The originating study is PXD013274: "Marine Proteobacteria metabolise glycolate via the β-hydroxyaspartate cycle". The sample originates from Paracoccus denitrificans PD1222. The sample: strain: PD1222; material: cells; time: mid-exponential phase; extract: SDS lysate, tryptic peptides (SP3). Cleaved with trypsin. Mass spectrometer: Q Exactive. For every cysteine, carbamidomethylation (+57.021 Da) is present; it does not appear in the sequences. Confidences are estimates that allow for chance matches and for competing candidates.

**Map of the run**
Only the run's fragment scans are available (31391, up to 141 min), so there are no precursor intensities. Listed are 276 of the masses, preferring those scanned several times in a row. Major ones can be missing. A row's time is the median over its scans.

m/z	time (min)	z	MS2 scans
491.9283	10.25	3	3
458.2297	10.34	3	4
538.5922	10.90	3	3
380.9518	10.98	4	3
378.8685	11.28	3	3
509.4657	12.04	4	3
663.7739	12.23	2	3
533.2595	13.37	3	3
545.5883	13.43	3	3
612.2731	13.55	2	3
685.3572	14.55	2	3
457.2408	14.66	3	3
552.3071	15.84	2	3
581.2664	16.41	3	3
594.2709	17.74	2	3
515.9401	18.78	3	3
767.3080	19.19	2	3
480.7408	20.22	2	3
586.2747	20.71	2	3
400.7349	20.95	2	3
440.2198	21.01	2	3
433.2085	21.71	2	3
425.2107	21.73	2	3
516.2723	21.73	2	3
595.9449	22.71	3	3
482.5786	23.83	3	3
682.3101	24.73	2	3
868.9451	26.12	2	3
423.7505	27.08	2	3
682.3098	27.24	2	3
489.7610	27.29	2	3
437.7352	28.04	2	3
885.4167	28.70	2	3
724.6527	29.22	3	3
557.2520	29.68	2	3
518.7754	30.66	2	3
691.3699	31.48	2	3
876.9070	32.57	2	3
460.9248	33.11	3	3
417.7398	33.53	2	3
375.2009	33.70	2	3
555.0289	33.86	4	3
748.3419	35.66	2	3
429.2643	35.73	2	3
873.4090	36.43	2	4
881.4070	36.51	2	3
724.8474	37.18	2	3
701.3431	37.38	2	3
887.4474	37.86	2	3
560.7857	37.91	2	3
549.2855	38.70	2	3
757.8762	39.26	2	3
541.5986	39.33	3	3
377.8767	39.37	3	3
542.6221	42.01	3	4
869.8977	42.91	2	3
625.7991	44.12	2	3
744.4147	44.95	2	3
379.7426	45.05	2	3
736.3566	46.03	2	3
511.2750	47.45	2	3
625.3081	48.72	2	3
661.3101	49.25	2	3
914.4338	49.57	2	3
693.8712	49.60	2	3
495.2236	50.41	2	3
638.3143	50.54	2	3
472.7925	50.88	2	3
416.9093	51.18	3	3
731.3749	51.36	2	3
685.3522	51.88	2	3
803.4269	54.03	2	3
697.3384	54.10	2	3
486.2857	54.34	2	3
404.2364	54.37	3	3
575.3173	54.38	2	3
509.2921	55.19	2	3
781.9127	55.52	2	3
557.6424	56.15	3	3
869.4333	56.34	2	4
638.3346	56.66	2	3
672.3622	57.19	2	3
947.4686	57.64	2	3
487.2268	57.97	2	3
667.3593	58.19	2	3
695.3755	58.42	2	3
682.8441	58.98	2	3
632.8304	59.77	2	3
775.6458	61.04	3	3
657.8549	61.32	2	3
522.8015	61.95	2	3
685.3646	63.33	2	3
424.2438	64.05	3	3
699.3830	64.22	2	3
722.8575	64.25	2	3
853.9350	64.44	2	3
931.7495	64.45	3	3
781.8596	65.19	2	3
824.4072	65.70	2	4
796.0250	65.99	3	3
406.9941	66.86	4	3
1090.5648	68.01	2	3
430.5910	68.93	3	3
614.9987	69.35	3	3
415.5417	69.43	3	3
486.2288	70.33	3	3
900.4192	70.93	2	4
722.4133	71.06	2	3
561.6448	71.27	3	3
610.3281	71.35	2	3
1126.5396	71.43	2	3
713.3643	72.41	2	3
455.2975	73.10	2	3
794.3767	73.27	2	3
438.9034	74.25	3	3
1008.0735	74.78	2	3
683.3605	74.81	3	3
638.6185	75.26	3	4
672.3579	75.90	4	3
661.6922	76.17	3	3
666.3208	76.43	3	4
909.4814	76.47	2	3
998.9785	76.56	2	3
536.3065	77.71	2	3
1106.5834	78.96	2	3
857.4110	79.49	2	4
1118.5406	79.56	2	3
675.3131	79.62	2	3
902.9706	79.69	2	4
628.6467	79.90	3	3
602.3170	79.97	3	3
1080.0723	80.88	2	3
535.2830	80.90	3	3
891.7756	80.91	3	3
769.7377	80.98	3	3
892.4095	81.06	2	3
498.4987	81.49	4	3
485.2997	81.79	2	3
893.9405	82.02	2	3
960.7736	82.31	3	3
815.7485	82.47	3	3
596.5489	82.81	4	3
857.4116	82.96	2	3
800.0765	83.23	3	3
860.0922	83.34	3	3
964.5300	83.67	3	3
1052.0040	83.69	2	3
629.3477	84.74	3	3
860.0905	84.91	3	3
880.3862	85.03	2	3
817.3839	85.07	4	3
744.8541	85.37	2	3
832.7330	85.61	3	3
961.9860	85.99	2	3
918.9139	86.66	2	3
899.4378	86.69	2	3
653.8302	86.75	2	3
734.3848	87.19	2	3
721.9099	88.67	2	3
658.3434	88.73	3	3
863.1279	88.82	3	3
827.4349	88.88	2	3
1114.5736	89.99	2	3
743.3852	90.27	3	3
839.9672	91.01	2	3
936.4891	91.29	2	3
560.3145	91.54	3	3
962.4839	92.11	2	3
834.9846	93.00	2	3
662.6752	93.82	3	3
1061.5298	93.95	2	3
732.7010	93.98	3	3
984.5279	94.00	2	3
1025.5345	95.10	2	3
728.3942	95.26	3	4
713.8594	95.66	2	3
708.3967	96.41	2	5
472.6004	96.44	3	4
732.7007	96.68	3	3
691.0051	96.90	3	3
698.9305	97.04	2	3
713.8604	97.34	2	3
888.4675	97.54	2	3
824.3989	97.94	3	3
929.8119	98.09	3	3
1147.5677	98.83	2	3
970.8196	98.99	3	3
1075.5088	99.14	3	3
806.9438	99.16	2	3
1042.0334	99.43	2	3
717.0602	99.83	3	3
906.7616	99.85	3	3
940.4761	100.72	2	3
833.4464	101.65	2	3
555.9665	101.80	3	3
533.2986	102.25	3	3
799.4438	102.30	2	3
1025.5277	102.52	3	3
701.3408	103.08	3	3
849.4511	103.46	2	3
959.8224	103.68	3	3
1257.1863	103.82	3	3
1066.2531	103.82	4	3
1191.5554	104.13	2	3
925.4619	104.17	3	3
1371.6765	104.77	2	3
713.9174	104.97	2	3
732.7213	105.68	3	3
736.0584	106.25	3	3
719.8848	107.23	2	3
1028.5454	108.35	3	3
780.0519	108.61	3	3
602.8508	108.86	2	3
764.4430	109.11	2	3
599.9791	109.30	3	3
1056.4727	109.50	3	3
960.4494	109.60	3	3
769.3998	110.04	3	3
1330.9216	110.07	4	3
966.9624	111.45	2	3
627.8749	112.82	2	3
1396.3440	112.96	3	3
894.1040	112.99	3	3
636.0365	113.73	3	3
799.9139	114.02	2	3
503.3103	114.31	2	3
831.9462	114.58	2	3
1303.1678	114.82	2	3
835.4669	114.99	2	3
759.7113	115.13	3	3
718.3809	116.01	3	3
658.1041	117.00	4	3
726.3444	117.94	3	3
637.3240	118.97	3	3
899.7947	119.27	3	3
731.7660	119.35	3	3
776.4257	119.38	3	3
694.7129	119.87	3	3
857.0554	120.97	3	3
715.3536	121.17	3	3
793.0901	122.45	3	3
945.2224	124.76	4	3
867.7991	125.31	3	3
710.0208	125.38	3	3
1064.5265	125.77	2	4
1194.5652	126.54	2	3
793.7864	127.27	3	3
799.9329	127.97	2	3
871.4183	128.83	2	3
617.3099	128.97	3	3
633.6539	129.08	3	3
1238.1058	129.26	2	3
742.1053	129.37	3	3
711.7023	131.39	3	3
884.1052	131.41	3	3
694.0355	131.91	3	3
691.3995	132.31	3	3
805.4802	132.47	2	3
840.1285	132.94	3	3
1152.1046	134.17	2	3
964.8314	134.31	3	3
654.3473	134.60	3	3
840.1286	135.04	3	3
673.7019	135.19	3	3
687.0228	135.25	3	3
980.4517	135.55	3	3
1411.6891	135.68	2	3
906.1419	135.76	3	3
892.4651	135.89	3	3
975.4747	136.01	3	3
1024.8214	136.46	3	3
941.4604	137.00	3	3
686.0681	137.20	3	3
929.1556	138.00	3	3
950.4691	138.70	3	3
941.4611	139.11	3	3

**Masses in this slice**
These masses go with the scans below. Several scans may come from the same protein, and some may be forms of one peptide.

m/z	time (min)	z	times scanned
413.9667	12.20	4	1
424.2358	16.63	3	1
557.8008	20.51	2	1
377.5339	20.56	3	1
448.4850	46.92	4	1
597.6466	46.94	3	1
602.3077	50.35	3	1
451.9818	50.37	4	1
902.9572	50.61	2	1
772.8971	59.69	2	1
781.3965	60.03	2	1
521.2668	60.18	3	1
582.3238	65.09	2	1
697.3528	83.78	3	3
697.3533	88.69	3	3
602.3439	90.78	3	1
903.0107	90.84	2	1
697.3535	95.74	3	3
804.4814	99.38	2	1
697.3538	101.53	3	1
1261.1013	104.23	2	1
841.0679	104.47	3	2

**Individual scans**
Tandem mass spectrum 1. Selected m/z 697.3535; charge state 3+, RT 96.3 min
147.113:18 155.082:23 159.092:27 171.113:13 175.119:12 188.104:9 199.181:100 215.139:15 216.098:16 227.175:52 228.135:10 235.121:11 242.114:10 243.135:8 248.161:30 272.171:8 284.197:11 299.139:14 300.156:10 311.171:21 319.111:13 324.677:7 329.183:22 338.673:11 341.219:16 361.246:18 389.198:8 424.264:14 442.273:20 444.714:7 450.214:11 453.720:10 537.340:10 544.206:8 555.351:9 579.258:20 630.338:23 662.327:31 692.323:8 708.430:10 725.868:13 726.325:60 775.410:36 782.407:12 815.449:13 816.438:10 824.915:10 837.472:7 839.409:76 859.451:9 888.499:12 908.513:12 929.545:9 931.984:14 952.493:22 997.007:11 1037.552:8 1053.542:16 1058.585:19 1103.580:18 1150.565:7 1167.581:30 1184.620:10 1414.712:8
Putative peptide: PGSVTPHTEFEAEAYILTK, probability 0.90
Source protein: Elongation factor Tu (tuf1, A1B002)
Peak labels: 147.11 -> y1, 248.16 -> y2, 361.25 -> y3, 708.43 -> y6, 837.47 -> y7, 908.51 -> y8, 1037.55 -> y9, 1184.62 -> y10, 1414.71 -> y12, 824.92 -> y14^2+, 997.01 -> y18^2+, 155.08 -> b2, 242.11 -> b3, 338.67 -> b7^2+, 389.20 -> b8^2+, 453.72 -> b9^2+, 444.71 -> b9-H2O^2+

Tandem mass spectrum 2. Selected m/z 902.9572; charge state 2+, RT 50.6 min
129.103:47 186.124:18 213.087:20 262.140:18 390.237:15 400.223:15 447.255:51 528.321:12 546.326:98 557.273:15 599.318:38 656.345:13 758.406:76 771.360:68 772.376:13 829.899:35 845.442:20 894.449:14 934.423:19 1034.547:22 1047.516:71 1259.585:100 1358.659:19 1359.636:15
Putative peptide: DRGVEVDYLPDVGKDK, probability 0.99
Source protein: D-3-phosphoglycerate dehydrogenase (Pden_0814, A1B082)
Peak labels: 262.14 -> y2, 390.24 -> y3, 447.26 -> y4, 546.33 -> y5, 758.41 -> y7, 1034.55 -> y9, 845.44 -> y15^2+, 557.27 -> b5, 656.35 -> b6, 771.36 -> b7, 934.42 -> b8, 1047.52 -> b9, 1259.59 -> b11, 1358.66 -> b12, 772.38 -> b14^2+, 829.90 -> b15^2+, 129.10 -> y1-H2O, 528.32 -> y5-H2O, 894.45 -> prec-NH3^2+, 186.12 -> internal-GK, 213.09 -> internal-PD

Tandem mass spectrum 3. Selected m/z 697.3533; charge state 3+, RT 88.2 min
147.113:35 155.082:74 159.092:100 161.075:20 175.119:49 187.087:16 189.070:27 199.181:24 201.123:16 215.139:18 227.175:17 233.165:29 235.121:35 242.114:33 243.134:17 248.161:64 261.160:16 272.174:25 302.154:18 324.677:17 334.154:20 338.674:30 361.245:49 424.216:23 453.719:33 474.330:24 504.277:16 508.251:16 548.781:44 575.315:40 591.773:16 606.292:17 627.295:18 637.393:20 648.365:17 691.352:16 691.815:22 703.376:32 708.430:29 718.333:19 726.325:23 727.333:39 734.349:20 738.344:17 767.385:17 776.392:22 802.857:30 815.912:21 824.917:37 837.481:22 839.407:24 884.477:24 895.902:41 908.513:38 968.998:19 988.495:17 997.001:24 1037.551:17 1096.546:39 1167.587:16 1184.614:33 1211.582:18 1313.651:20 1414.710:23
The same precursor as scan 1, but 8 min earlier. The peaks in common include that scan's y6, y7, y8, y9, y10, y12, y14^2+ and y18^2+.
Putative peptide: PGSVTPHTEFEAEAYILTK, probability 0.90
Source protein: Elongation factor Tu (tuf1, A1B002)
Peak labels: 147.11 -> y1, 248.16 -> y2, 361.25 -> y3, 474.33 -> y4, 637.39 -> y5, 708.43 -> y6, 837.48 -> y7, 908.51 -> y8, 1037.55 -> y9, 1184.61 -> y10, 1414.71 -> y12, 776.39 -> y13^2+, 824.92 -> y14^2+, 997.00 -> y18^2+, 155.08 -> b2, 242.11 -> b3, 338.67 -> b7^2+, 453.72 -> b9^2+, 591.77 -> b11^2+, 627.30 -> b12^2+, 691.82 -> b13^2+, 727.33 -> b14^2+, 1167.59 -> y10-NH3, 767.39 -> y13-H2O^2+, 815.91 -> y14-H2O^2+, 988.50 -> y18-NH3^2+, 424.22 -> b5-H2O, 718.33 -> b14-H2O^2+, 691.35 -> prec-H2O^3+, 199.18 -> internal-IL-CO, 201.12 -> internal-VT, 215.14 -> internal-LT, 227.18 -> internal-IL, 235.12 -> internal-PH

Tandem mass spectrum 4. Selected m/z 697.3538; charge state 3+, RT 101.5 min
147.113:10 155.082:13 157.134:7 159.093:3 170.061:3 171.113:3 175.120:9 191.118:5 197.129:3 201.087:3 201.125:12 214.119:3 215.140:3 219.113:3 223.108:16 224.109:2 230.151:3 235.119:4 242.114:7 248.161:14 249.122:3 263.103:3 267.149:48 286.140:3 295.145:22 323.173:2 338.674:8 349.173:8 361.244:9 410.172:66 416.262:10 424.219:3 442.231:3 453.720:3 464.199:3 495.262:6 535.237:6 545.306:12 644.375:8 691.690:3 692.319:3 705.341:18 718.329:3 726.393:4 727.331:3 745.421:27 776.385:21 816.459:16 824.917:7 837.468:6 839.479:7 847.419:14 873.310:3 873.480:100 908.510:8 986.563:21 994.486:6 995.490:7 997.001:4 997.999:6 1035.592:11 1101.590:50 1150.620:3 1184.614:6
Same precursor as scan 1, but 5 min later. The peaks in common include that scan's y1, y2, y3, y7, y8, y10, y14^2+ and y18^2+.
Putative peptide: PGSVTPHTEFEAEAYILTK, probability 0.90
Source protein: Elongation factor Tu (tuf1, A1B002)
Peak labels: 147.11 -> y1, 248.16 -> y2, 361.24 -> y3, 837.47 -> y7, 908.51 -> y8, 1184.61 -> y10, 776.39 -> y13^2+, 824.92 -> y14^2+, 997.00 -> y18^2+, 155.08 -> b2, 242.11 -> b3, 442.23 -> b5, 338.67 -> b7^2+, 453.72 -> b9^2+, 727.33 -> b14^2+, 230.15 -> y2-H2O, 323.17 -> b4-H2O, 424.22 -> b5-H2O, 718.33 -> b14-H2O^2+, 214.12 -> a3
Likely interfering peptide: SYDGNCLVNAFAAGLADSDK (3+), giving 349.17 -> y3, 464.20 -> y4, 535.24 -> y5, 705.34 -> y7, 847.42 -> y9, 994.49 -> y10

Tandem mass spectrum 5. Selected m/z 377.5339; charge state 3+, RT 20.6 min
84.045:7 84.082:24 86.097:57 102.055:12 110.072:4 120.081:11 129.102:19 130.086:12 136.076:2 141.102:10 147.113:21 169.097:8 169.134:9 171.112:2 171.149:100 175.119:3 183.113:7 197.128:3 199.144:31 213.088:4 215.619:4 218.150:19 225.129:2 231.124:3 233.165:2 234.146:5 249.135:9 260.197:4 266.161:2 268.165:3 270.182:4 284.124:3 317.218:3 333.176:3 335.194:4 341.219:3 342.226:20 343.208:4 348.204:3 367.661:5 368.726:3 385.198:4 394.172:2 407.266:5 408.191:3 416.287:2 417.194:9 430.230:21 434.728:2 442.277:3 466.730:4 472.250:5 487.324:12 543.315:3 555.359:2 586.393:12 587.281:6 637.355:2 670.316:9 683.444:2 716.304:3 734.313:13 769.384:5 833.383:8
Putative peptide: VVVVM[+15.9949]DHTSK, probability 0.99
Source protein: Butyryl-CoA:acetate CoA transferase (Pden_4684, A1BB51)
Peak labels: 147.11 -> y1, 234.15 -> y2, 335.19 -> y3, 472.25 -> y4, 587.28 -> y5, 734.31 -> y6, 367.66 -> y6^2+, 833.38 -> y7, 417.19 -> y7^2+, 466.73 -> y8^2+, 199.14 -> b2, 129.10 -> y1-H2O, 130.09 -> y1-NH3, 670.32 -> y6-CH4SO, 716.30 -> y6-H2O, 769.38 -> y7-CH4SO, 385.20 -> y7-CH4SO^2+, 408.19 -> y7-H2O^2+, 434.73 -> y8-CH4SO^2+, 171.15 -> a2, 84.08 -> imm K-NH3, 110.07 -> imm H

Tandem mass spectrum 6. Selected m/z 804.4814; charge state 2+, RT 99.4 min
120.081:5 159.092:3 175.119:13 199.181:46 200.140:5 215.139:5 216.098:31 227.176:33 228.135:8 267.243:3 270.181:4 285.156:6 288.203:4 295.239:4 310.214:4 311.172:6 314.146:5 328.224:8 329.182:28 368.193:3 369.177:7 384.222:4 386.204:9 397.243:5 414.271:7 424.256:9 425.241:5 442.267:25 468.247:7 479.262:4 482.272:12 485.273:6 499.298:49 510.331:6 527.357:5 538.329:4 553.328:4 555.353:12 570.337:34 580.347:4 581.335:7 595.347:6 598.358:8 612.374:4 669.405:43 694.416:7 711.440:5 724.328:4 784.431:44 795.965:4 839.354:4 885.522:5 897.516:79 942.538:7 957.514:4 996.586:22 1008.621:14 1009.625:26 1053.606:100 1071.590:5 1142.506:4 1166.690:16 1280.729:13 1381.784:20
Putative peptide: IITNLGVLDVAPGGLR, probability 0.99
Source protein: Butyryl-CoA:acetate CoA transferase (Pden_4684, A1BB51)
Peak labels: 175.12 -> y1, 288.20 -> y2, 499.30 -> y5, 570.34 -> y6, 669.41 -> y7, 784.43 -> y8, 897.52 -> y9, 996.59 -> y10, 1053.61 -> y11, 1166.69 -> y12, 1280.73 -> y13, 1381.78 -> y14, 227.18 -> b2, 328.22 -> b3, 442.27 -> b4, 555.35 -> b5, 612.37 -> b6, 711.44 -> b7, 482.27 -> y5-NH3, 310.21 -> b3-H2O, 424.26 -> b4-H2O, 425.24 -> b4-NH3, 538.33 -> b5-NH3, 595.35 -> b6-NH3, 694.42 -> b7-NH3, 199.18 -> a2, 414.27 -> a4, 527.36 -> a5, 795.97 -> prec-NH3^2+, 200.14 -> internal-NL-CO, 215.14 -> internal-IT, 216.10 -> internal-TN, 228.14 -> internal-NL, 270.18 -> internal-LGV, 285.16 -> internal-NLG, 311.17 -> internal-ITN-H2O, 329.18 -> internal-ITN, 384.22 -> internal-NLGV, 386.20 -> internal-TNLG

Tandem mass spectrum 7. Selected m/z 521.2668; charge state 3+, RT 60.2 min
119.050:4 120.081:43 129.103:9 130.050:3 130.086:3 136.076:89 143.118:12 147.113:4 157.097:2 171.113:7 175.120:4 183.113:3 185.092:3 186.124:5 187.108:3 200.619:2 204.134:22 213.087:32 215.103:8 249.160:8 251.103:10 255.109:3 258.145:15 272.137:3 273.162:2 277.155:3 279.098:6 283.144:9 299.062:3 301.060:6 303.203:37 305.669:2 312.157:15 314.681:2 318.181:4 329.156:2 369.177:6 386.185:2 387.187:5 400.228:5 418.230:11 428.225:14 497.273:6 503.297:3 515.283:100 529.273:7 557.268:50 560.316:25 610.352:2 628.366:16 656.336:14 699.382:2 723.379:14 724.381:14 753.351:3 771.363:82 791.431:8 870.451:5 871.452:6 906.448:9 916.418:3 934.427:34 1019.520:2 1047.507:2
Relative to scan 2, the neutral mass is about 243.12 Da lighter. Shared peaks include scan 2's b5, b6, b7, b8 and b9. Shifted by that mass: that scan's y3 to 147.11 (y1 here), y4 to 204.13 (y2 here), y5 to 303.20 (y3 here), y7 to 515.28 (y5 here), y9 to 791.43 (y7 here).
Putative peptide: DRGVEVDYLPDVGK, probability 0.99
Source protein: D-3-phosphoglycerate dehydrogenase (Pden_0814, A1B082)
Peak labels: 147.11 -> y1, 204.13 -> y2, 303.20 -> y3, 418.23 -> y4, 515.28 -> y5, 258.15 -> y5^2+, 628.37 -> y6, 791.43 -> y7, 906.45 -> y8, 272.14 -> b2, 329.16 -> b3, 428.23 -> b4, 557.27 -> b5, 656.34 -> b6, 771.36 -> b7, 386.19 -> b7^2+, 934.43 -> b8, 1047.51 -> b9, 129.10 -> y1-H2O, 130.09 -> y1-NH3, 186.12 -> y2-H2O, 187.11 -> y2-NH3, 497.27 -> y5-H2O, 610.35 -> y6-H2O, 255.11 -> b2-NH3, 753.35 -> b7-H2O, 916.42 -> b8-H2O, 400.23 -> a4, 529.27 -> a5, 1019.52 -> a9, 157.10 -> internal-GV, 185.09 -> internal-PD-CO, 213.09 -> internal-PD, 215.10 -> internal-VD, 249.16 -> internal-YL-CO, 251.10 -> internal-DY-CO, 277.16 -> internal-YL, 279.10 -> internal-DY, 312.16 -> internal-PDV, 369.18 -> internal-PDVG, 136.08 -> imm Y
Likely interfering peptide: GLFYGGSLAR (2+), giving 171.11 -> b2, 175.12 -> y1, 318.18 -> b3, 503.30 -> y5, 560.32 -> y6, 723.38 -> y7, 870.45 -> y8

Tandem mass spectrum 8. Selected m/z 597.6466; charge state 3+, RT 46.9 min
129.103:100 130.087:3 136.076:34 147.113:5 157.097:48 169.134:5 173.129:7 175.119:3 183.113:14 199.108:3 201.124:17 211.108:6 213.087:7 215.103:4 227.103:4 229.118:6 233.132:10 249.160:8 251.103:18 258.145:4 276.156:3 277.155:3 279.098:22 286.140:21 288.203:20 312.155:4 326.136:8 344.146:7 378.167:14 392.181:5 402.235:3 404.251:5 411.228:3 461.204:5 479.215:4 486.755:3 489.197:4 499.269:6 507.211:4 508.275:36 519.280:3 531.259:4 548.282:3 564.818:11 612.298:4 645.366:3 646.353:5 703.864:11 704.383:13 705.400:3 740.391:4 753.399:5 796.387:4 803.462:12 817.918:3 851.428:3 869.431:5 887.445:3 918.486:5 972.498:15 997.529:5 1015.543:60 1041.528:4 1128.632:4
Putative peptide: GVEVDYLPDVGKDKEK, probability 0.99
Source protein: D-3-phosphoglycerate dehydrogenase (Pden_0814, A1B082)
Peak labels: 147.11 -> y1, 276.16 -> y2, 404.25 -> y3, 519.28 -> y4, 803.46 -> y7, 402.24 -> y7^2+, 918.49 -> y8, 1015.54 -> y9, 508.28 -> y9^2+, 1128.63 -> y10, 564.82 -> y10^2+, 646.35 -> y11^2+, 703.86 -> y12^2+, 753.40 -> y13^2+, 817.92 -> y14^2+, 157.10 -> b2, 286.14 -> b3, 130.09 -> y1-NH3, 997.53 -> y9-H2O, 499.27 -> y9-H2O^2+, 129.10 -> a2, 258.15 -> a3, 201.12 -> internal-VE-CO, 211.11 -> internal-VE-H2O, 213.09 -> internal-PD, 215.10 -> internal-VD, 229.12 -> internal-VE, 249.16 -> internal-YL-CO, 251.10 -> internal-DY-CO, 277.16 -> internal-YL, 279.10 -> internal-DY, 312.16 -> internal-PDV, 326.14 -> internal-EVD-H2O, 344.15 -> internal-EVD, 378.17 -> internal-VDY, 392.18 -> internal-DYL, 507.21 -> internal-EVDY, 612.30 -> internal-PDVGKD, 136.08 -> imm Y

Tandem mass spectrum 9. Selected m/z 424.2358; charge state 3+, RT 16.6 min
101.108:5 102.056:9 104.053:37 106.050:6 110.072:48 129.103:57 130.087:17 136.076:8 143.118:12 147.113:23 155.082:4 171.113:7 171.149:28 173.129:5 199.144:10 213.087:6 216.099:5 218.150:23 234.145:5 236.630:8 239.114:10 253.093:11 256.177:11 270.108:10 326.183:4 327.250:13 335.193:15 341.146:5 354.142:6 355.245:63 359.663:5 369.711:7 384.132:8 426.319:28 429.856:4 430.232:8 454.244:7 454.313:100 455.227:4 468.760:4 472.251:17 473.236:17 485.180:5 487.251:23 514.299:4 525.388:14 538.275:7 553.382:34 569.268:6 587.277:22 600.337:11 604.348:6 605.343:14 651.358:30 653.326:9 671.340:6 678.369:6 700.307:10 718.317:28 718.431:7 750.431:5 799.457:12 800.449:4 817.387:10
Relative to scan 5, this peptide measures about 140.11 Da heavier. The peaks in common include that scan's y1, y2, y3, y4 and y5.
Putative peptide: RVVVVMDHTSK, probability 0.99
Source protein: Butyryl-CoA:acetate CoA transferase (Pden_4684, A1BB51)
Peak labels: 147.11 -> y1, 234.15 -> y2, 335.19 -> y3, 472.25 -> y4, 236.63 -> y4^2+, 587.28 -> y5, 718.32 -> y6, 359.66 -> y6^2+, 817.39 -> y7, 256.18 -> b2, 355.25 -> b3, 454.31 -> b4, 553.38 -> b5, 799.46 -> b7, 468.76 -> b8^2+, 129.10 -> y1-H2O, 130.09 -> y1-NH3, 454.24 -> y4-H2O, 455.23 -> y4-NH3, 569.27 -> y5-H2O, 700.31 -> y6-H2O, 327.25 -> a3, 426.32 -> a4, 525.39 -> a5, 171.15 -> internal-VV-CO, 199.14 -> internal-VV, 239.11 -> internal-HT, 253.09 -> internal-DH, 354.14 -> internal-DHT, 384.13 -> internal-MDH, 485.18 -> internal-MDHT, 101.11 -> imm K, 104.05 -> imm M, 110.07 -> imm H
Likely interfering peptide: KSGAEPTLGPDAK (3+), giving 218.15 -> y2, 430.23 -> y4, 473.24 -> b5, 487.25 -> y5, 600.34 -> y6, 671.34 -> b7

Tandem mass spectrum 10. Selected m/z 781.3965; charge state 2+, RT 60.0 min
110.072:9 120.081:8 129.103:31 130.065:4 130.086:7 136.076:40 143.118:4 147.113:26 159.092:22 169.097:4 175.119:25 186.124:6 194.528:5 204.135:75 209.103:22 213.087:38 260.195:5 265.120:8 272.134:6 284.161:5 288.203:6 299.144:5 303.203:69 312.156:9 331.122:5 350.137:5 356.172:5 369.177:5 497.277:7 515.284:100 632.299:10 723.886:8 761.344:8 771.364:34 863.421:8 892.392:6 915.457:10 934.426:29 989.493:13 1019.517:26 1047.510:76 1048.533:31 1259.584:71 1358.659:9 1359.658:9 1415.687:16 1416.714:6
Same neutral mass as scan 7, at another charge and at about the same time. Recurring here: that scan's b2, b7, b8, b9, y1, y2, y3 and y5.
Putative peptide: DRGVEVDYLPDVGK, probability 0.99
Source protein: D-3-phosphoglycerate dehydrogenase (Pden_0814, A1B082)
Peak labels: 147.11 -> y1, 204.14 -> y2, 303.20 -> y3, 515.28 -> y5, 723.89 -> y13^2+, 272.13 -> b2, 771.36 -> b7, 934.43 -> b8, 1047.51 -> b9, 1259.58 -> b11, 1358.66 -> b12, 1415.69 -> b13, 129.10 -> y1-H2O, 130.09 -> y1-NH3, 186.12 -> y2-H2O, 497.28 -> y5-H2O, 1019.52 -> a9, 213.09 -> internal-PD, 312.16 -> internal-PDV, 369.18 -> internal-PDVG, 136.08 -> imm Y, 1359.66 -> b12 isotope

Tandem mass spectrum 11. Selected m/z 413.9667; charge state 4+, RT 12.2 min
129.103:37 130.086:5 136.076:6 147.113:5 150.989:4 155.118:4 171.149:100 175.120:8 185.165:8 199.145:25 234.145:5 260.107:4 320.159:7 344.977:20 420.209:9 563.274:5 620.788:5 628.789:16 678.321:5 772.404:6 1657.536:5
Compared with scan 5, this peptide measures about 522.26 Da heavier. Shared peaks include that scan's b2, y1 and y2. Moved by the same mass, divided by the ion's charge: scan 5's y6^2+ to 628.79 (y11^2+ here), y7^2+ to 678.32 (y12^2+ here).
Putative peptide: VVVVMDHTSKHGESK, probability 0.99
Source protein: Butyryl-CoA:acetate CoA transferase (Pden_4684, A1BB51)
Peak labels: 147.11 -> y1, 234.15 -> y2, 420.21 -> y4, 772.40 -> y7, 563.27 -> y10^2+, 628.79 -> y11^2+, 678.32 -> y12^2+, 199.15 -> b2, 129.10 -> y1-H2O, 130.09 -> y1-NH3, 171.15 -> a2

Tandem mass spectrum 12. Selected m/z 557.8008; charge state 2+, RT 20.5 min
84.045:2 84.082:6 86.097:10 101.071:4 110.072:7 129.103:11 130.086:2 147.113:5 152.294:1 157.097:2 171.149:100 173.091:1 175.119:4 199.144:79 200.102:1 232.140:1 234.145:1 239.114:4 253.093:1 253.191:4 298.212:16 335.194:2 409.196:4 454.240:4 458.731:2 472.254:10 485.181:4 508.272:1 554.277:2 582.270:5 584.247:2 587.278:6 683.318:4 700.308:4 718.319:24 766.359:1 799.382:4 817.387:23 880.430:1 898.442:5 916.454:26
Relative to scan 5, the neutral mass is about 15.99 Da lighter. Recurring here: scan 5's b2, y1, y2, y3, y4 and y5. Shifted by that mass, divided by the ion's charge: that scan's y6 to 718.32, y7 to 817.39, y7^2+ to 409.20, y8^2+ to 458.73.
Putative peptide: VVVVMDHTSK, probability 0.99
Source protein: Butyryl-CoA:acetate CoA transferase (Pden_4684, A1BB51)
Peak labels: 147.11 -> y1, 234.15 -> y2, 335.19 -> y3, 472.25 -> y4, 587.28 -> y5, 718.32 -> y6, 817.39 -> y7, 409.20 -> y7^2+, 916.45 -> y8, 458.73 -> y8^2+, 199.14 -> b2, 298.21 -> b3, 129.10 -> y1-H2O, 130.09 -> y1-NH3, 454.24 -> y4-H2O, 700.31 -> y6-H2O, 799.38 -> y7-H2O, 898.44 -> y8-H2O, 171.15 -> a2, 239.11 -> internal-HT, 253.09 -> internal-DH, 485.18 -> internal-MDHT, 84.08 -> imm K-NH3, 110.07 -> imm H

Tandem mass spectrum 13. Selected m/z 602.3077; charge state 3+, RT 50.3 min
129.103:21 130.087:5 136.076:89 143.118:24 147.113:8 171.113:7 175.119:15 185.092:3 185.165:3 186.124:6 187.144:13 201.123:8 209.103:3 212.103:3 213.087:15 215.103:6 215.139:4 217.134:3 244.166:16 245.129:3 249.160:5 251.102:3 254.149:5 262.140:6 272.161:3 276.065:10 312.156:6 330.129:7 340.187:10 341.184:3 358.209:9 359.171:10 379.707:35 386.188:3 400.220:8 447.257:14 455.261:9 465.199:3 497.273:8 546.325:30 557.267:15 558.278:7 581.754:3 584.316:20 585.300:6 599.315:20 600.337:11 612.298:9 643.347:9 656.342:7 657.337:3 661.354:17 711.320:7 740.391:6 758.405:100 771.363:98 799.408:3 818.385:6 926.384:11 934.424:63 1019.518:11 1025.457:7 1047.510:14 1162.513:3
The same neutral mass as scan 2, in a different charge state and at about the same time. Shared peaks include that scan's b6, b7, b8, b9, y2, y4, y5 and y7.
Putative peptide: DRGVEVDYLPDVGKDK, probability 0.99
Source protein: D-3-phosphoglycerate dehydrogenase (Pden_0814, A1B082)
Peak labels: 147.11 -> y1, 262.14 -> y2, 447.26 -> y4, 546.33 -> y5, 661.35 -> y6, 758.41 -> y7, 379.71 -> y7^2+, 557.27 -> b5, 656.34 -> b6, 771.36 -> b7, 386.19 -> b7^2+, 934.42 -> b8, 1047.51 -> b9, 129.10 -> y1-H2O, 130.09 -> y1-NH3, 643.35 -> y6-H2O, 740.39 -> y7-H2O, 1019.52 -> a9, 185.09 -> internal-PD-CO, 186.12 -> internal-GK, 213.09 -> internal-PD, 215.10 -> internal-VD, 312.16 -> internal-PDV, 400.22 -> internal-DVGK, 497.27 -> internal-PDVGK, 612.30 -> internal-PDVGKD, 136.08 -> imm Y

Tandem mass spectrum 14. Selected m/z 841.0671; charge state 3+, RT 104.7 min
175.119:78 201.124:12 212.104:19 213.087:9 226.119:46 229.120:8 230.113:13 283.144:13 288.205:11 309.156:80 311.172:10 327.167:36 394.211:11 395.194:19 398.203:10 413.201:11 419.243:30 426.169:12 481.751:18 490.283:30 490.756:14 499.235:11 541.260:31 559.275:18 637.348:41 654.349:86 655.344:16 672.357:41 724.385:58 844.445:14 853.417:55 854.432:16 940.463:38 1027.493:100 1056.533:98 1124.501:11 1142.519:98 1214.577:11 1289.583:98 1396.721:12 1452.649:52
Putative peptide: QTVTELPQTAYFDSSESFAMIR, probability 0.99
Source protein: Butyryl-CoA:acetate CoA transferase (Pden_4684, A1BB51)
Peak labels: 175.12 -> y1, 288.21 -> y2, 419.24 -> y3, 490.28 -> y4, 637.35 -> y5, 724.39 -> y6, 853.42 -> y7, 940.46 -> y8, 1027.49 -> y9, 1142.52 -> y10, 1289.58 -> y11, 1452.65 -> y12, 230.11 -> b2, 559.28 -> b5, 672.36 -> b6, 1124.50 -> y10-H2O, 212.10 -> b2-H2O, 213.09 -> b2-NH3, 311.17 -> b3-H2O, 413.20 -> b4-NH3, 541.26 -> b5-H2O, 654.35 -> b6-H2O, 201.12 -> internal-TV, 226.12 -> internal-PQ, 309.16 -> internal-PQT-H2O, 327.17 -> internal-PQT, 398.20 -> internal-PQTA, 426.17 -> internal-YFD

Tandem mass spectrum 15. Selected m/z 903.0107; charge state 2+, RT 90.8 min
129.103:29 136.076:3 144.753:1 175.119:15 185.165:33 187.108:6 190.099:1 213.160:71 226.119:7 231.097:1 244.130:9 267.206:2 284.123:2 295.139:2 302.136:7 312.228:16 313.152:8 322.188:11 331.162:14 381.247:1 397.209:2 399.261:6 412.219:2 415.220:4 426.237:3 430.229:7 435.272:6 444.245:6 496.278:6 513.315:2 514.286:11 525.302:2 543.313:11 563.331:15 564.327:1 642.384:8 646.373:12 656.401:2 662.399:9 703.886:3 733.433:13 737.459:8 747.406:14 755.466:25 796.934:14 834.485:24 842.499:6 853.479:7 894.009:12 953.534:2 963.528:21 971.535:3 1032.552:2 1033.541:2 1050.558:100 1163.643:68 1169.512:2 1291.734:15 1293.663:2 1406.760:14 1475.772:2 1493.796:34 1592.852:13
Putative peptide: VLVSDKLSETAVQIFR, probability 0.99
Source protein: D-3-phosphoglycerate dehydrogenase (Pden_0814, A1B082)
Peak labels: 175.12 -> y1, 322.19 -> y2, 435.27 -> y3, 563.33 -> y4, 662.40 -> y5, 733.43 -> y6, 834.49 -> y7, 963.53 -> y8, 1050.56 -> y9, 1163.64 -> y10, 1291.73 -> y11, 646.37 -> y11^2+, 1406.76 -> y12, 703.89 -> y12^2+, 1493.80 -> y13, 747.41 -> y13^2+, 1592.85 -> y14, 796.93 -> y14^2+, 853.48 -> y15^2+, 213.16 -> b2, 312.23 -> b3, 399.26 -> b4, 514.29 -> b5, 642.38 -> b6, 755.47 -> b7, 842.50 -> b8, 971.54 -> b9, 1032.55 -> y9-H2O, 1033.54 -> y9-NH3, 381.25 -> b4-H2O, 496.28 -> b5-H2O, 737.46 -> b7-H2O, 953.53 -> b9-H2O, 185.17 -> a2, 894.01 -> prec-H2O^2+, 187.11 -> internal-VS, 231.10 -> internal-ET, 244.13 -> internal-DK, 284.12 -> internal-VSD-H2O, 302.14 -> internal-VSD, 313.15 -> internal-SDK-H2O, 331.16 -> internal-SDK, 415.22 -> internal-LVSD, 430.23 -> internal-VSDK, 444.25 -> internal-SDKL

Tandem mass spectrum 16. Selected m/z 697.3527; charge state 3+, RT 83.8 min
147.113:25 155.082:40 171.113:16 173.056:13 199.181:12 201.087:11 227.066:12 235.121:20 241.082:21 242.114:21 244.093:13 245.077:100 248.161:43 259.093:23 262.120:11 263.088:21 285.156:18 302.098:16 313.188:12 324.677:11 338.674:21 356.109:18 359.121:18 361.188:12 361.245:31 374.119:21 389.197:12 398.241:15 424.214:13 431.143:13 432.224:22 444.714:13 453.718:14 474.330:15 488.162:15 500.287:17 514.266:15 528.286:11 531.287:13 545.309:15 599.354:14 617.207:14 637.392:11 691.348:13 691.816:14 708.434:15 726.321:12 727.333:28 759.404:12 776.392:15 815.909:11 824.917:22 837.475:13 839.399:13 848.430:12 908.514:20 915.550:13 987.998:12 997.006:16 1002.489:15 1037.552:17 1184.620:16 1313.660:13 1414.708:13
Same precursor as scan 3, but 4 min earlier. Recurring here: that scan's y7, y8, y9, y10, y12, y13^2+, y14^2+ and y18^2+.
Putative peptide: PGSVTPHTEFEAEAYILTK, probability 0.90
Source protein: Elongation factor Tu (tuf1, A1B002)
Peak labels: 147.11 -> y1, 248.16 -> y2, 361.25 -> y3, 474.33 -> y4, 637.39 -> y5, 708.43 -> y6, 837.48 -> y7, 908.51 -> y8, 1037.55 -> y9, 1184.62 -> y10, 1313.66 -> y11, 1414.71 -> y12, 776.39 -> y13^2+, 824.92 -> y14^2+, 997.01 -> y18^2+, 155.08 -> b2, 242.11 -> b3, 338.67 -> b7^2+, 389.20 -> b8^2+, 453.72 -> b9^2+, 691.82 -> b13^2+, 727.33 -> b14^2+, 815.91 -> y14-H2O^2+, 988.00 -> y18-H2O^2+, 424.21 -> b5-H2O, 444.71 -> b9-H2O^2+, 691.35 -> prec-H2O^3+, 201.09 -> internal-EA, 235.12 -> internal-PH

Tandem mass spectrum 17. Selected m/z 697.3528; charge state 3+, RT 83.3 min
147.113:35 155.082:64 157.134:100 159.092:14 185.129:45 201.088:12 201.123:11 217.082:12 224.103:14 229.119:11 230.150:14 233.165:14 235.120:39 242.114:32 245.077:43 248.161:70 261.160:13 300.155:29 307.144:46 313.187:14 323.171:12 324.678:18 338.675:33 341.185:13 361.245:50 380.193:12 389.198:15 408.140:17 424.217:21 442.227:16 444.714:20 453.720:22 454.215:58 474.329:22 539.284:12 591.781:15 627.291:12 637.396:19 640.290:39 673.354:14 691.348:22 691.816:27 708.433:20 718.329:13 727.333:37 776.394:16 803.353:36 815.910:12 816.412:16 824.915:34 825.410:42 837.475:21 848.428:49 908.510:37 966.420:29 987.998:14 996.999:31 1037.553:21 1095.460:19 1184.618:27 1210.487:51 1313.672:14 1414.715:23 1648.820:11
Same precursor as scan 16. Shared peaks include scan 16's y8, y9, y10, y11, y12, y13^2+, y14^2+ and y18^2+.
Putative peptide: PGSVTPHTEFEAEAYILTK, probability 0.90
Source protein: Elongation factor Tu (tuf1, A1B002)
Peak labels: 147.11 -> y1, 248.16 -> y2, 361.25 -> y3, 474.33 -> y4, 637.40 -> y5, 708.43 -> y6, 837.48 -> y7, 908.51 -> y8, 1037.55 -> y9, 1184.62 -> y10, 1313.67 -> y11, 1414.72 -> y12, 776.39 -> y13^2+, 1648.82 -> y14, 824.92 -> y14^2+, 997.00 -> y18^2+, 155.08 -> b2, 242.11 -> b3, 341.19 -> b4, 442.23 -> b5, 539.28 -> b6, 338.68 -> b7^2+, 389.20 -> b8^2+, 453.72 -> b9^2+, 591.78 -> b11^2+, 627.29 -> b12^2+, 691.82 -> b13^2+, 727.33 -> b14^2+, 230.15 -> y2-H2O, 815.91 -> y14-H2O^2+, 988.00 -> y18-H2O^2+, 224.10 -> b3-H2O, 323.17 -> b4-H2O, 424.22 -> b5-H2O, 380.19 -> b8-H2O^2+, 444.71 -> b9-H2O^2+, 718.33 -> b14-H2O^2+, 313.19 -> a4, 691.35 -> prec-H2O^3+, 201.09 -> internal-EA, 201.12 -> internal-VT, 235.12 -> internal-PH, 816.41 -> y14-H2O^2+ isotope, 825.41 -> y14^2+ isotope
Likely interfering peptide: ALDEYYWFCK (2+), giving 185.13 -> b2, 300.16 -> b3, 307.14 -> y2, 454.22 -> y3, 640.29 -> y4, 803.35 -> y5, 966.42 -> y6, 1095.46 -> y7, 1210.49 -> y8

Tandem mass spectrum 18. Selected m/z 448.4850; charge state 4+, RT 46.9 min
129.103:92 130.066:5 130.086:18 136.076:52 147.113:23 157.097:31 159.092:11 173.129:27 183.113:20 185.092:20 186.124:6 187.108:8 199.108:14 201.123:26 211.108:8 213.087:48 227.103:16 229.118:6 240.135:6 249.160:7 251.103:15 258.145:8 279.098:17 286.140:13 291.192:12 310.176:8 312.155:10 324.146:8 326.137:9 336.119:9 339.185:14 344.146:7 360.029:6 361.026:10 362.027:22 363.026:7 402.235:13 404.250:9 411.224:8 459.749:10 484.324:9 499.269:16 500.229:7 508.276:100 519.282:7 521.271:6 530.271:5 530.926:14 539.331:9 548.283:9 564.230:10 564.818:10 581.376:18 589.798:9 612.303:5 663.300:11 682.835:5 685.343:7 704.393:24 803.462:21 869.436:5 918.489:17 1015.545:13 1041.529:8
The same neutral mass as scan 8, at another charge and at about the same time. The peaks in common include scan 8's y3, y4, y7, y7^2+, y8, y9, y9^2+ and y10^2+.
Putative peptide: GVEVDYLPDVGKDKEK, probability 0.99
Source protein: D-3-phosphoglycerate dehydrogenase (Pden_0814, A1B082)
Peak labels: 147.11 -> y1, 404.25 -> y3, 519.28 -> y4, 704.39 -> y6, 803.46 -> y7, 402.24 -> y7^2+, 918.49 -> y8, 459.75 -> y8^2+, 1015.55 -> y9, 508.28 -> y9^2+, 339.19 -> y9^3+, 564.82 -> y10^2+, 157.10 -> b2, 286.14 -> b3, 663.30 -> b6, 130.09 -> y1-NH3, 130.07 -> y2-NH3^2+, 499.27 -> y9-H2O^2+, 685.34 -> b13-H2O^2+, 129.10 -> a2, 258.15 -> a3, 185.09 -> internal-PD-CO, 186.12 -> internal-GK, 201.12 -> internal-VE-CO, 211.11 -> internal-VE-H2O, 213.09 -> internal-PD, 229.12 -> internal-VE, 251.10 -> internal-DY-CO, 279.10 -> internal-DY, 312.16 -> internal-PDV, 326.14 -> internal-EVD-H2O, 344.15 -> internal-EVD, 612.30 -> internal-PDVGKD, 136.08 -> imm Y

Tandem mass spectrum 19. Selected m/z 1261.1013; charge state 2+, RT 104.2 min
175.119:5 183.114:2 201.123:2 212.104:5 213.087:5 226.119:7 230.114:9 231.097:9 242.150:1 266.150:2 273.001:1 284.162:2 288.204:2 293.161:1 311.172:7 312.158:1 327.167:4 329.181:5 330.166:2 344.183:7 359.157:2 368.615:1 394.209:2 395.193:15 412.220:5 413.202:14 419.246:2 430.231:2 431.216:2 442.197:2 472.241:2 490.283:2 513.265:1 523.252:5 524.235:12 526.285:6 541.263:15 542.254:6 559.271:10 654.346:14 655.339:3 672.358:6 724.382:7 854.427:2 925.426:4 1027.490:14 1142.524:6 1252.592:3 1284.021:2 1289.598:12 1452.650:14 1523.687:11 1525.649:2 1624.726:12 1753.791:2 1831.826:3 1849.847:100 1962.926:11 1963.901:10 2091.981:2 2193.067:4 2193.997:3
Same neutral mass as scan 14, in a different charge state. The peaks in common include scan 14's y2, y3, y4, y6, y9, y10, y11 and y12.
Putative peptide: QTVTELPQTAYFDSSESFAMIR, probability 0.99
Source protein: Butyryl-CoA:acetate CoA transferase (Pden_4684, A1BB51)
Peak labels: 175.12 -> y1, 288.20 -> y2, 419.25 -> y3, 490.28 -> y4, 724.38 -> y6, 1027.49 -> y9, 1142.52 -> y10, 1289.60 -> y11, 1452.65 -> y12, 1523.69 -> y13, 1624.73 -> y14, 1849.85 -> y16, 925.43 -> y16^2+, 1962.93 -> y17, 2091.98 -> y18, 230.11 -> b2, 329.18 -> b3, 430.23 -> b4, 559.27 -> b5, 672.36 -> b6, 1831.83 -> y16-H2O, 212.10 -> b2-H2O, 213.09 -> b2-NH3, 311.17 -> b3-H2O, 312.16 -> b3-NH3, 412.22 -> b4-H2O, 413.20 -> b4-NH3, 541.26 -> b5-H2O, 542.25 -> b5-NH3, 654.35 -> b6-H2O, 655.34 -> b6-NH3, 1252.59 -> prec-NH3^2+, 183.11 -> internal-TV-H2O, 201.12 -> internal-TV, 226.12 -> internal-PQ, 231.10 -> internal-TE, 327.17 -> internal-PQT, 330.17 -> internal-VTE, 344.18 -> internal-TEL, 431.22 -> internal-TVTE

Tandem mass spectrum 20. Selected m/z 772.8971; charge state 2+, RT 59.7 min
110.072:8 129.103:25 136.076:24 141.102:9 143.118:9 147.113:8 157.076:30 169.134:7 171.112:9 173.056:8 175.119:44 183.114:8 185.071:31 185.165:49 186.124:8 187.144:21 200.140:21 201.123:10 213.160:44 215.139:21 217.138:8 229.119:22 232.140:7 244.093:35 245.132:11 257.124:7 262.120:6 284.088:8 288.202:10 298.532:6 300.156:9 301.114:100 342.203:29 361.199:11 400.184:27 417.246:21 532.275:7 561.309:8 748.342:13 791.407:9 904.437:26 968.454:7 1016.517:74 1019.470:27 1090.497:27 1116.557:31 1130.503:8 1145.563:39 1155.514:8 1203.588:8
Putative peptide: IVELADGVSEDELR, probability 0.99
Source protein: Butyryl-CoA:acetate CoA transferase (Pden_4684, A1BB51)
Peak labels: 175.12 -> y1, 288.20 -> y2, 417.25 -> y3, 532.28 -> y4, 748.34 -> y6, 904.44 -> y8, 1019.47 -> y9, 1090.50 -> y10, 1203.59 -> y11, 213.16 -> b2, 342.20 -> b3, 185.17 -> a2, 244.09 -> internal-ADG, 300.16 -> internal-LAD

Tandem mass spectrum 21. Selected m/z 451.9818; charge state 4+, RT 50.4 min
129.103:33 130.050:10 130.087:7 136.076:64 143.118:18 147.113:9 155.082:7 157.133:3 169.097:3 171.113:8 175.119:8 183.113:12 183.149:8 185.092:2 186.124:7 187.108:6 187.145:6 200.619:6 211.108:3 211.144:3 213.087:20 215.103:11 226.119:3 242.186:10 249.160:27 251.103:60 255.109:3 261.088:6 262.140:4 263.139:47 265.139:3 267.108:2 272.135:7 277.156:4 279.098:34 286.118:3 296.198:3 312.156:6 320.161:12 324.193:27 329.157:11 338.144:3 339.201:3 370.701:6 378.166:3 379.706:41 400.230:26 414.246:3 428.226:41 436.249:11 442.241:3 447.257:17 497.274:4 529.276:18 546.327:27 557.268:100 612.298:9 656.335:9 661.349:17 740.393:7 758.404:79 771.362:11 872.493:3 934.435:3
The same neutral mass as scan 2, in a different charge state and at about the same time. Shared peaks include scan 2's b5, b6, b7, b8, y2, y4, y5 and y7.
Putative peptide: DRGVEVDYLPDVGKDK, probability 0.99
Source protein: D-3-phosphoglycerate dehydrogenase (Pden_0814, A1B082)
Peak labels: 147.11 -> y1, 262.14 -> y2, 447.26 -> y4, 546.33 -> y5, 661.35 -> y6, 758.40 -> y7, 379.71 -> y7^2+, 436.25 -> y8^2+, 272.14 -> b2, 329.16 -> b3, 428.23 -> b4, 557.27 -> b5, 656.34 -> b6, 771.36 -> b7, 934.44 -> b8, 129.10 -> y1-H2O, 130.09 -> y1-NH3, 187.11 -> y3-NH3^2+, 740.39 -> y7-H2O, 370.70 -> y7-H2O^2+, 255.11 -> b2-NH3, 320.16 -> b6-NH3^2+, 400.23 -> a4, 529.28 -> a5, 183.15 -> internal-LP-CO, 185.09 -> internal-PD-CO, 186.12 -> internal-GK, 211.14 -> internal-LP, 213.09 -> internal-PD, 215.10 -> internal-VD, 249.16 -> internal-YL-CO, 251.10 -> internal-DY-CO, 277.16 -> internal-YL, 279.10 -> internal-DY, 312.16 -> internal-PDV, 378.17 -> internal-VDY, 442.24 -> internal-RGVE, 497.27 -> internal-PDVGK, 612.30 -> internal-PDVGKD, 136.08 -> imm Y

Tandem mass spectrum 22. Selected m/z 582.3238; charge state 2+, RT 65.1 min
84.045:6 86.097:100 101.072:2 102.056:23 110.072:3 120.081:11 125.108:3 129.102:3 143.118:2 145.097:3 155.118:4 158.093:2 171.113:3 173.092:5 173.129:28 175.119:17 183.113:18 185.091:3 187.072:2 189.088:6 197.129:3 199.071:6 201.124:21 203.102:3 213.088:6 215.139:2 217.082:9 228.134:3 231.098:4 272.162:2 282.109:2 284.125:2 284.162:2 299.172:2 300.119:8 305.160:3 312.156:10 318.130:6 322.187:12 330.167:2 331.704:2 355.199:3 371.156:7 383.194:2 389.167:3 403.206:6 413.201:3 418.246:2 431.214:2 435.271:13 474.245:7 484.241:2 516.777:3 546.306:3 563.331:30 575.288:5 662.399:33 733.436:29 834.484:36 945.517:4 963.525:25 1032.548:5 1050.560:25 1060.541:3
Against scan 15, this peptide measures about 641.37 Da lighter. The peaks in common include scan 15's y2, y3, y4, y5, y6, y7, y8 and y9. Shifted by that mass: that scan's b8 to 201.12 (b2 here), b9 to 330.17 (b3 here).
Putative peptide: LSETAVQIFR, probability 0.99
Source protein: D-3-phosphoglycerate dehydrogenase (Pden_0814, A1B082)
Peak labels: 175.12 -> y1, 322.19 -> y2, 435.27 -> y3, 563.33 -> y4, 662.40 -> y5, 331.70 -> y5^2+, 733.44 -> y6, 834.48 -> y7, 963.53 -> y8, 1050.56 -> y9, 201.12 -> b2, 330.17 -> b3, 431.21 -> b4, 158.09 -> y1-NH3, 305.16 -> y2-NH3, 418.25 -> y3-NH3, 546.31 -> y4-NH3, 945.52 -> y8-H2O, 1032.55 -> y9-H2O, 516.78 -> y9-H2O^2+, 183.11 -> b2-H2O, 312.16 -> b3-H2O, 413.20 -> b4-H2O, 484.24 -> b5-H2O, 173.13 -> a2, 143.12 -> internal-AV-CO, 145.10 -> internal-TA-CO, 171.11 -> internal-AV, 173.09 -> internal-TA, 189.09 -> internal-SE-CO, 199.07 -> internal-SE-H2O, 203.10 -> internal-ET-CO, 213.09 -> internal-ET-H2O, 217.08 -> internal-SE, 228.13 -> internal-VQ, 231.10 -> internal-ET, 272.16 -> internal-TAV, 299.17 -> internal-AVQ, 300.12 -> internal-SET-H2O, 318.13 -> internal-SET, 389.17 -> internal-SETA, 84.05 -> imm E-H2O, 86.10 -> imm L/I, 101.07 -> imm Q, 102.06 -> imm E, 120.08 -> imm F

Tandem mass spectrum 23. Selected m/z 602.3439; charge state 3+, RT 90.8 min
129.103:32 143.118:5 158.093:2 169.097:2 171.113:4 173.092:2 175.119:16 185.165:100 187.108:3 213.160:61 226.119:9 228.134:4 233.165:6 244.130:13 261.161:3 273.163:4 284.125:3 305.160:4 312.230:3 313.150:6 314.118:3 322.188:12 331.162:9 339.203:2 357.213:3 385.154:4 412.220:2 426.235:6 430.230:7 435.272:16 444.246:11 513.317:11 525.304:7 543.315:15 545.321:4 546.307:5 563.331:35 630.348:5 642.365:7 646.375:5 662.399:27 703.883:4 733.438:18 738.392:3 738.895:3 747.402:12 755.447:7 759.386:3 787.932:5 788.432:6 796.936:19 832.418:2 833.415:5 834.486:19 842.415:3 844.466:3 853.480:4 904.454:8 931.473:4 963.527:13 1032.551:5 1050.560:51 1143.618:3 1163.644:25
The same neutral mass as scan 15, in a different charge state and at about the same time. Shared peaks include scan 15's y8, y9, y10, y11^2+, y12^2+, y13^2+, y14^2+ and y15^2+.
Putative peptide: VLVSDKLSETAVQIFR, probability 0.99
Source protein: D-3-phosphoglycerate dehydrogenase (Pden_0814, A1B082)
Peak labels: 175.12 -> y1, 322.19 -> y2, 435.27 -> y3, 563.33 -> y4, 662.40 -> y5, 733.44 -> y6, 834.49 -> y7, 963.53 -> y8, 1050.56 -> y9, 1163.64 -> y10, 646.38 -> y11^2+, 703.88 -> y12^2+, 747.40 -> y13^2+, 796.94 -> y14^2+, 853.48 -> y15^2+, 213.16 -> b2, 312.23 -> b3, 1143.62 -> b11, 158.09 -> y1-NH3, 305.16 -> y2-NH3, 545.32 -> y4-H2O, 546.31 -> y4-NH3, 1032.55 -> y9-H2O, 738.39 -> y13-H2O^2+, 738.90 -> y13-NH3^2+, 787.93 -> y14-H2O^2+, 844.47 -> y15-H2O^2+, 185.17 -> a2, 143.12 -> internal-AV-CO, 169.10 -> internal-VS-H2O, 171.11 -> internal-AV, 173.09 -> internal-TA, 187.11 -> internal-VS, 228.13 -> internal-VQ, 233.17 -> internal-IF-CO, 244.13 -> internal-DK, 261.16 -> internal-IF, 313.15 -> internal-SDK-H2O, 331.16 -> internal-SDK, 357.21 -> internal-DKL, 430.23 -> internal-VSDK, 444.25 -> internal-SDKL, 788.43 -> y14-H2O^2+ isotope

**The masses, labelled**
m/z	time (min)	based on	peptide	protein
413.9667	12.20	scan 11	VVVVMDHTSKHGESK	Butyryl-CoA:acetate CoA transferase (A1BB51)
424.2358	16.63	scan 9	RVVVVMDHTSK	Butyryl-CoA:acetate CoA transferase (A1BB51)
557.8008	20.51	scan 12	VVVVMDHTSK	Butyryl-CoA:acetate CoA transferase (A1BB51)
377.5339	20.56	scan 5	VVVVM[+15.9949]DHTSK	Butyryl-CoA:acetate CoA transferase (A1BB51)
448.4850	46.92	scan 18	GVEVDYLPDVGKDKEK	D-3-phosphoglycerate dehydrogenase (A1B082)
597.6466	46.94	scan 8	GVEVDYLPDVGKDKEK	D-3-phosphoglycerate dehydrogenase (A1B082)
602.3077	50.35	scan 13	DRGVEVDYLPDVGKDK	D-3-phosphoglycerate dehydrogenase (A1B082)
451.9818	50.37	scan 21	DRGVEVDYLPDVGKDK	D-3-phosphoglycerate dehydrogenase (A1B082)
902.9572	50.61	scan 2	DRGVEVDYLPDVGKDK	D-3-phosphoglycerate dehydrogenase (A1B082)
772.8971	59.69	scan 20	IVELADGVSEDELR	Butyryl-CoA:acetate CoA transferase (A1BB51)
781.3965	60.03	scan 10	DRGVEVDYLPDVGK	D-3-phosphoglycerate dehydrogenase (A1B082)
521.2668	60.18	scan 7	DRGVEVDYLPDVGK	D-3-phosphoglycerate dehydrogenase (A1B082)
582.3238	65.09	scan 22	LSETAVQIFR	D-3-phosphoglycerate dehydrogenase (A1B082)
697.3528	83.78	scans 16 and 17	PGSVTPHTEFEAEAYILTK	tuf1
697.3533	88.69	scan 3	PGSVTPHTEFEAEAYILTK	tuf1
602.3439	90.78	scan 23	VLVSDKLSETAVQIFR	D-3-phosphoglycerate dehydrogenase (A1B082)
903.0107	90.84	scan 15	VLVSDKLSETAVQIFR	D-3-phosphoglycerate dehydrogenase (A1B082)
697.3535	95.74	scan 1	PGSVTPHTEFEAEAYILTK	tuf1
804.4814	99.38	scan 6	IITNLGVLDVAPGGLR	Butyryl-CoA:acetate CoA transferase (A1BB51)
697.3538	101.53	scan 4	PGSVTPHTEFEAEAYILTK	tuf1
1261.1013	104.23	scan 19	QTVTELPQTAYFDSSESFAMIR	Butyryl-CoA:acetate CoA transferase (A1BB51)
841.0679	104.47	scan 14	QTVTELPQTAYFDSSESFAMIR	Butyryl-CoA:acetate CoA transferase (A1BB51)

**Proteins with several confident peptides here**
- Scans 2, 7, 8, 10, 13, 15, 18, 21, 22 and 23: 5 peptides of D-3-phosphoglycerate dehydrogenase (Pden_0814, A1B082). These scans cover residues 4-37 of its 529 residues.
- Scans 5, 6, 9, 11, 12, 14, 19 and 20: 6 peptides of Butyryl-CoA:acetate CoA transferase (Pden_4684, A1BB51). These scans cover residues 77-98, 143-158 and 176-205 of its 214 residues.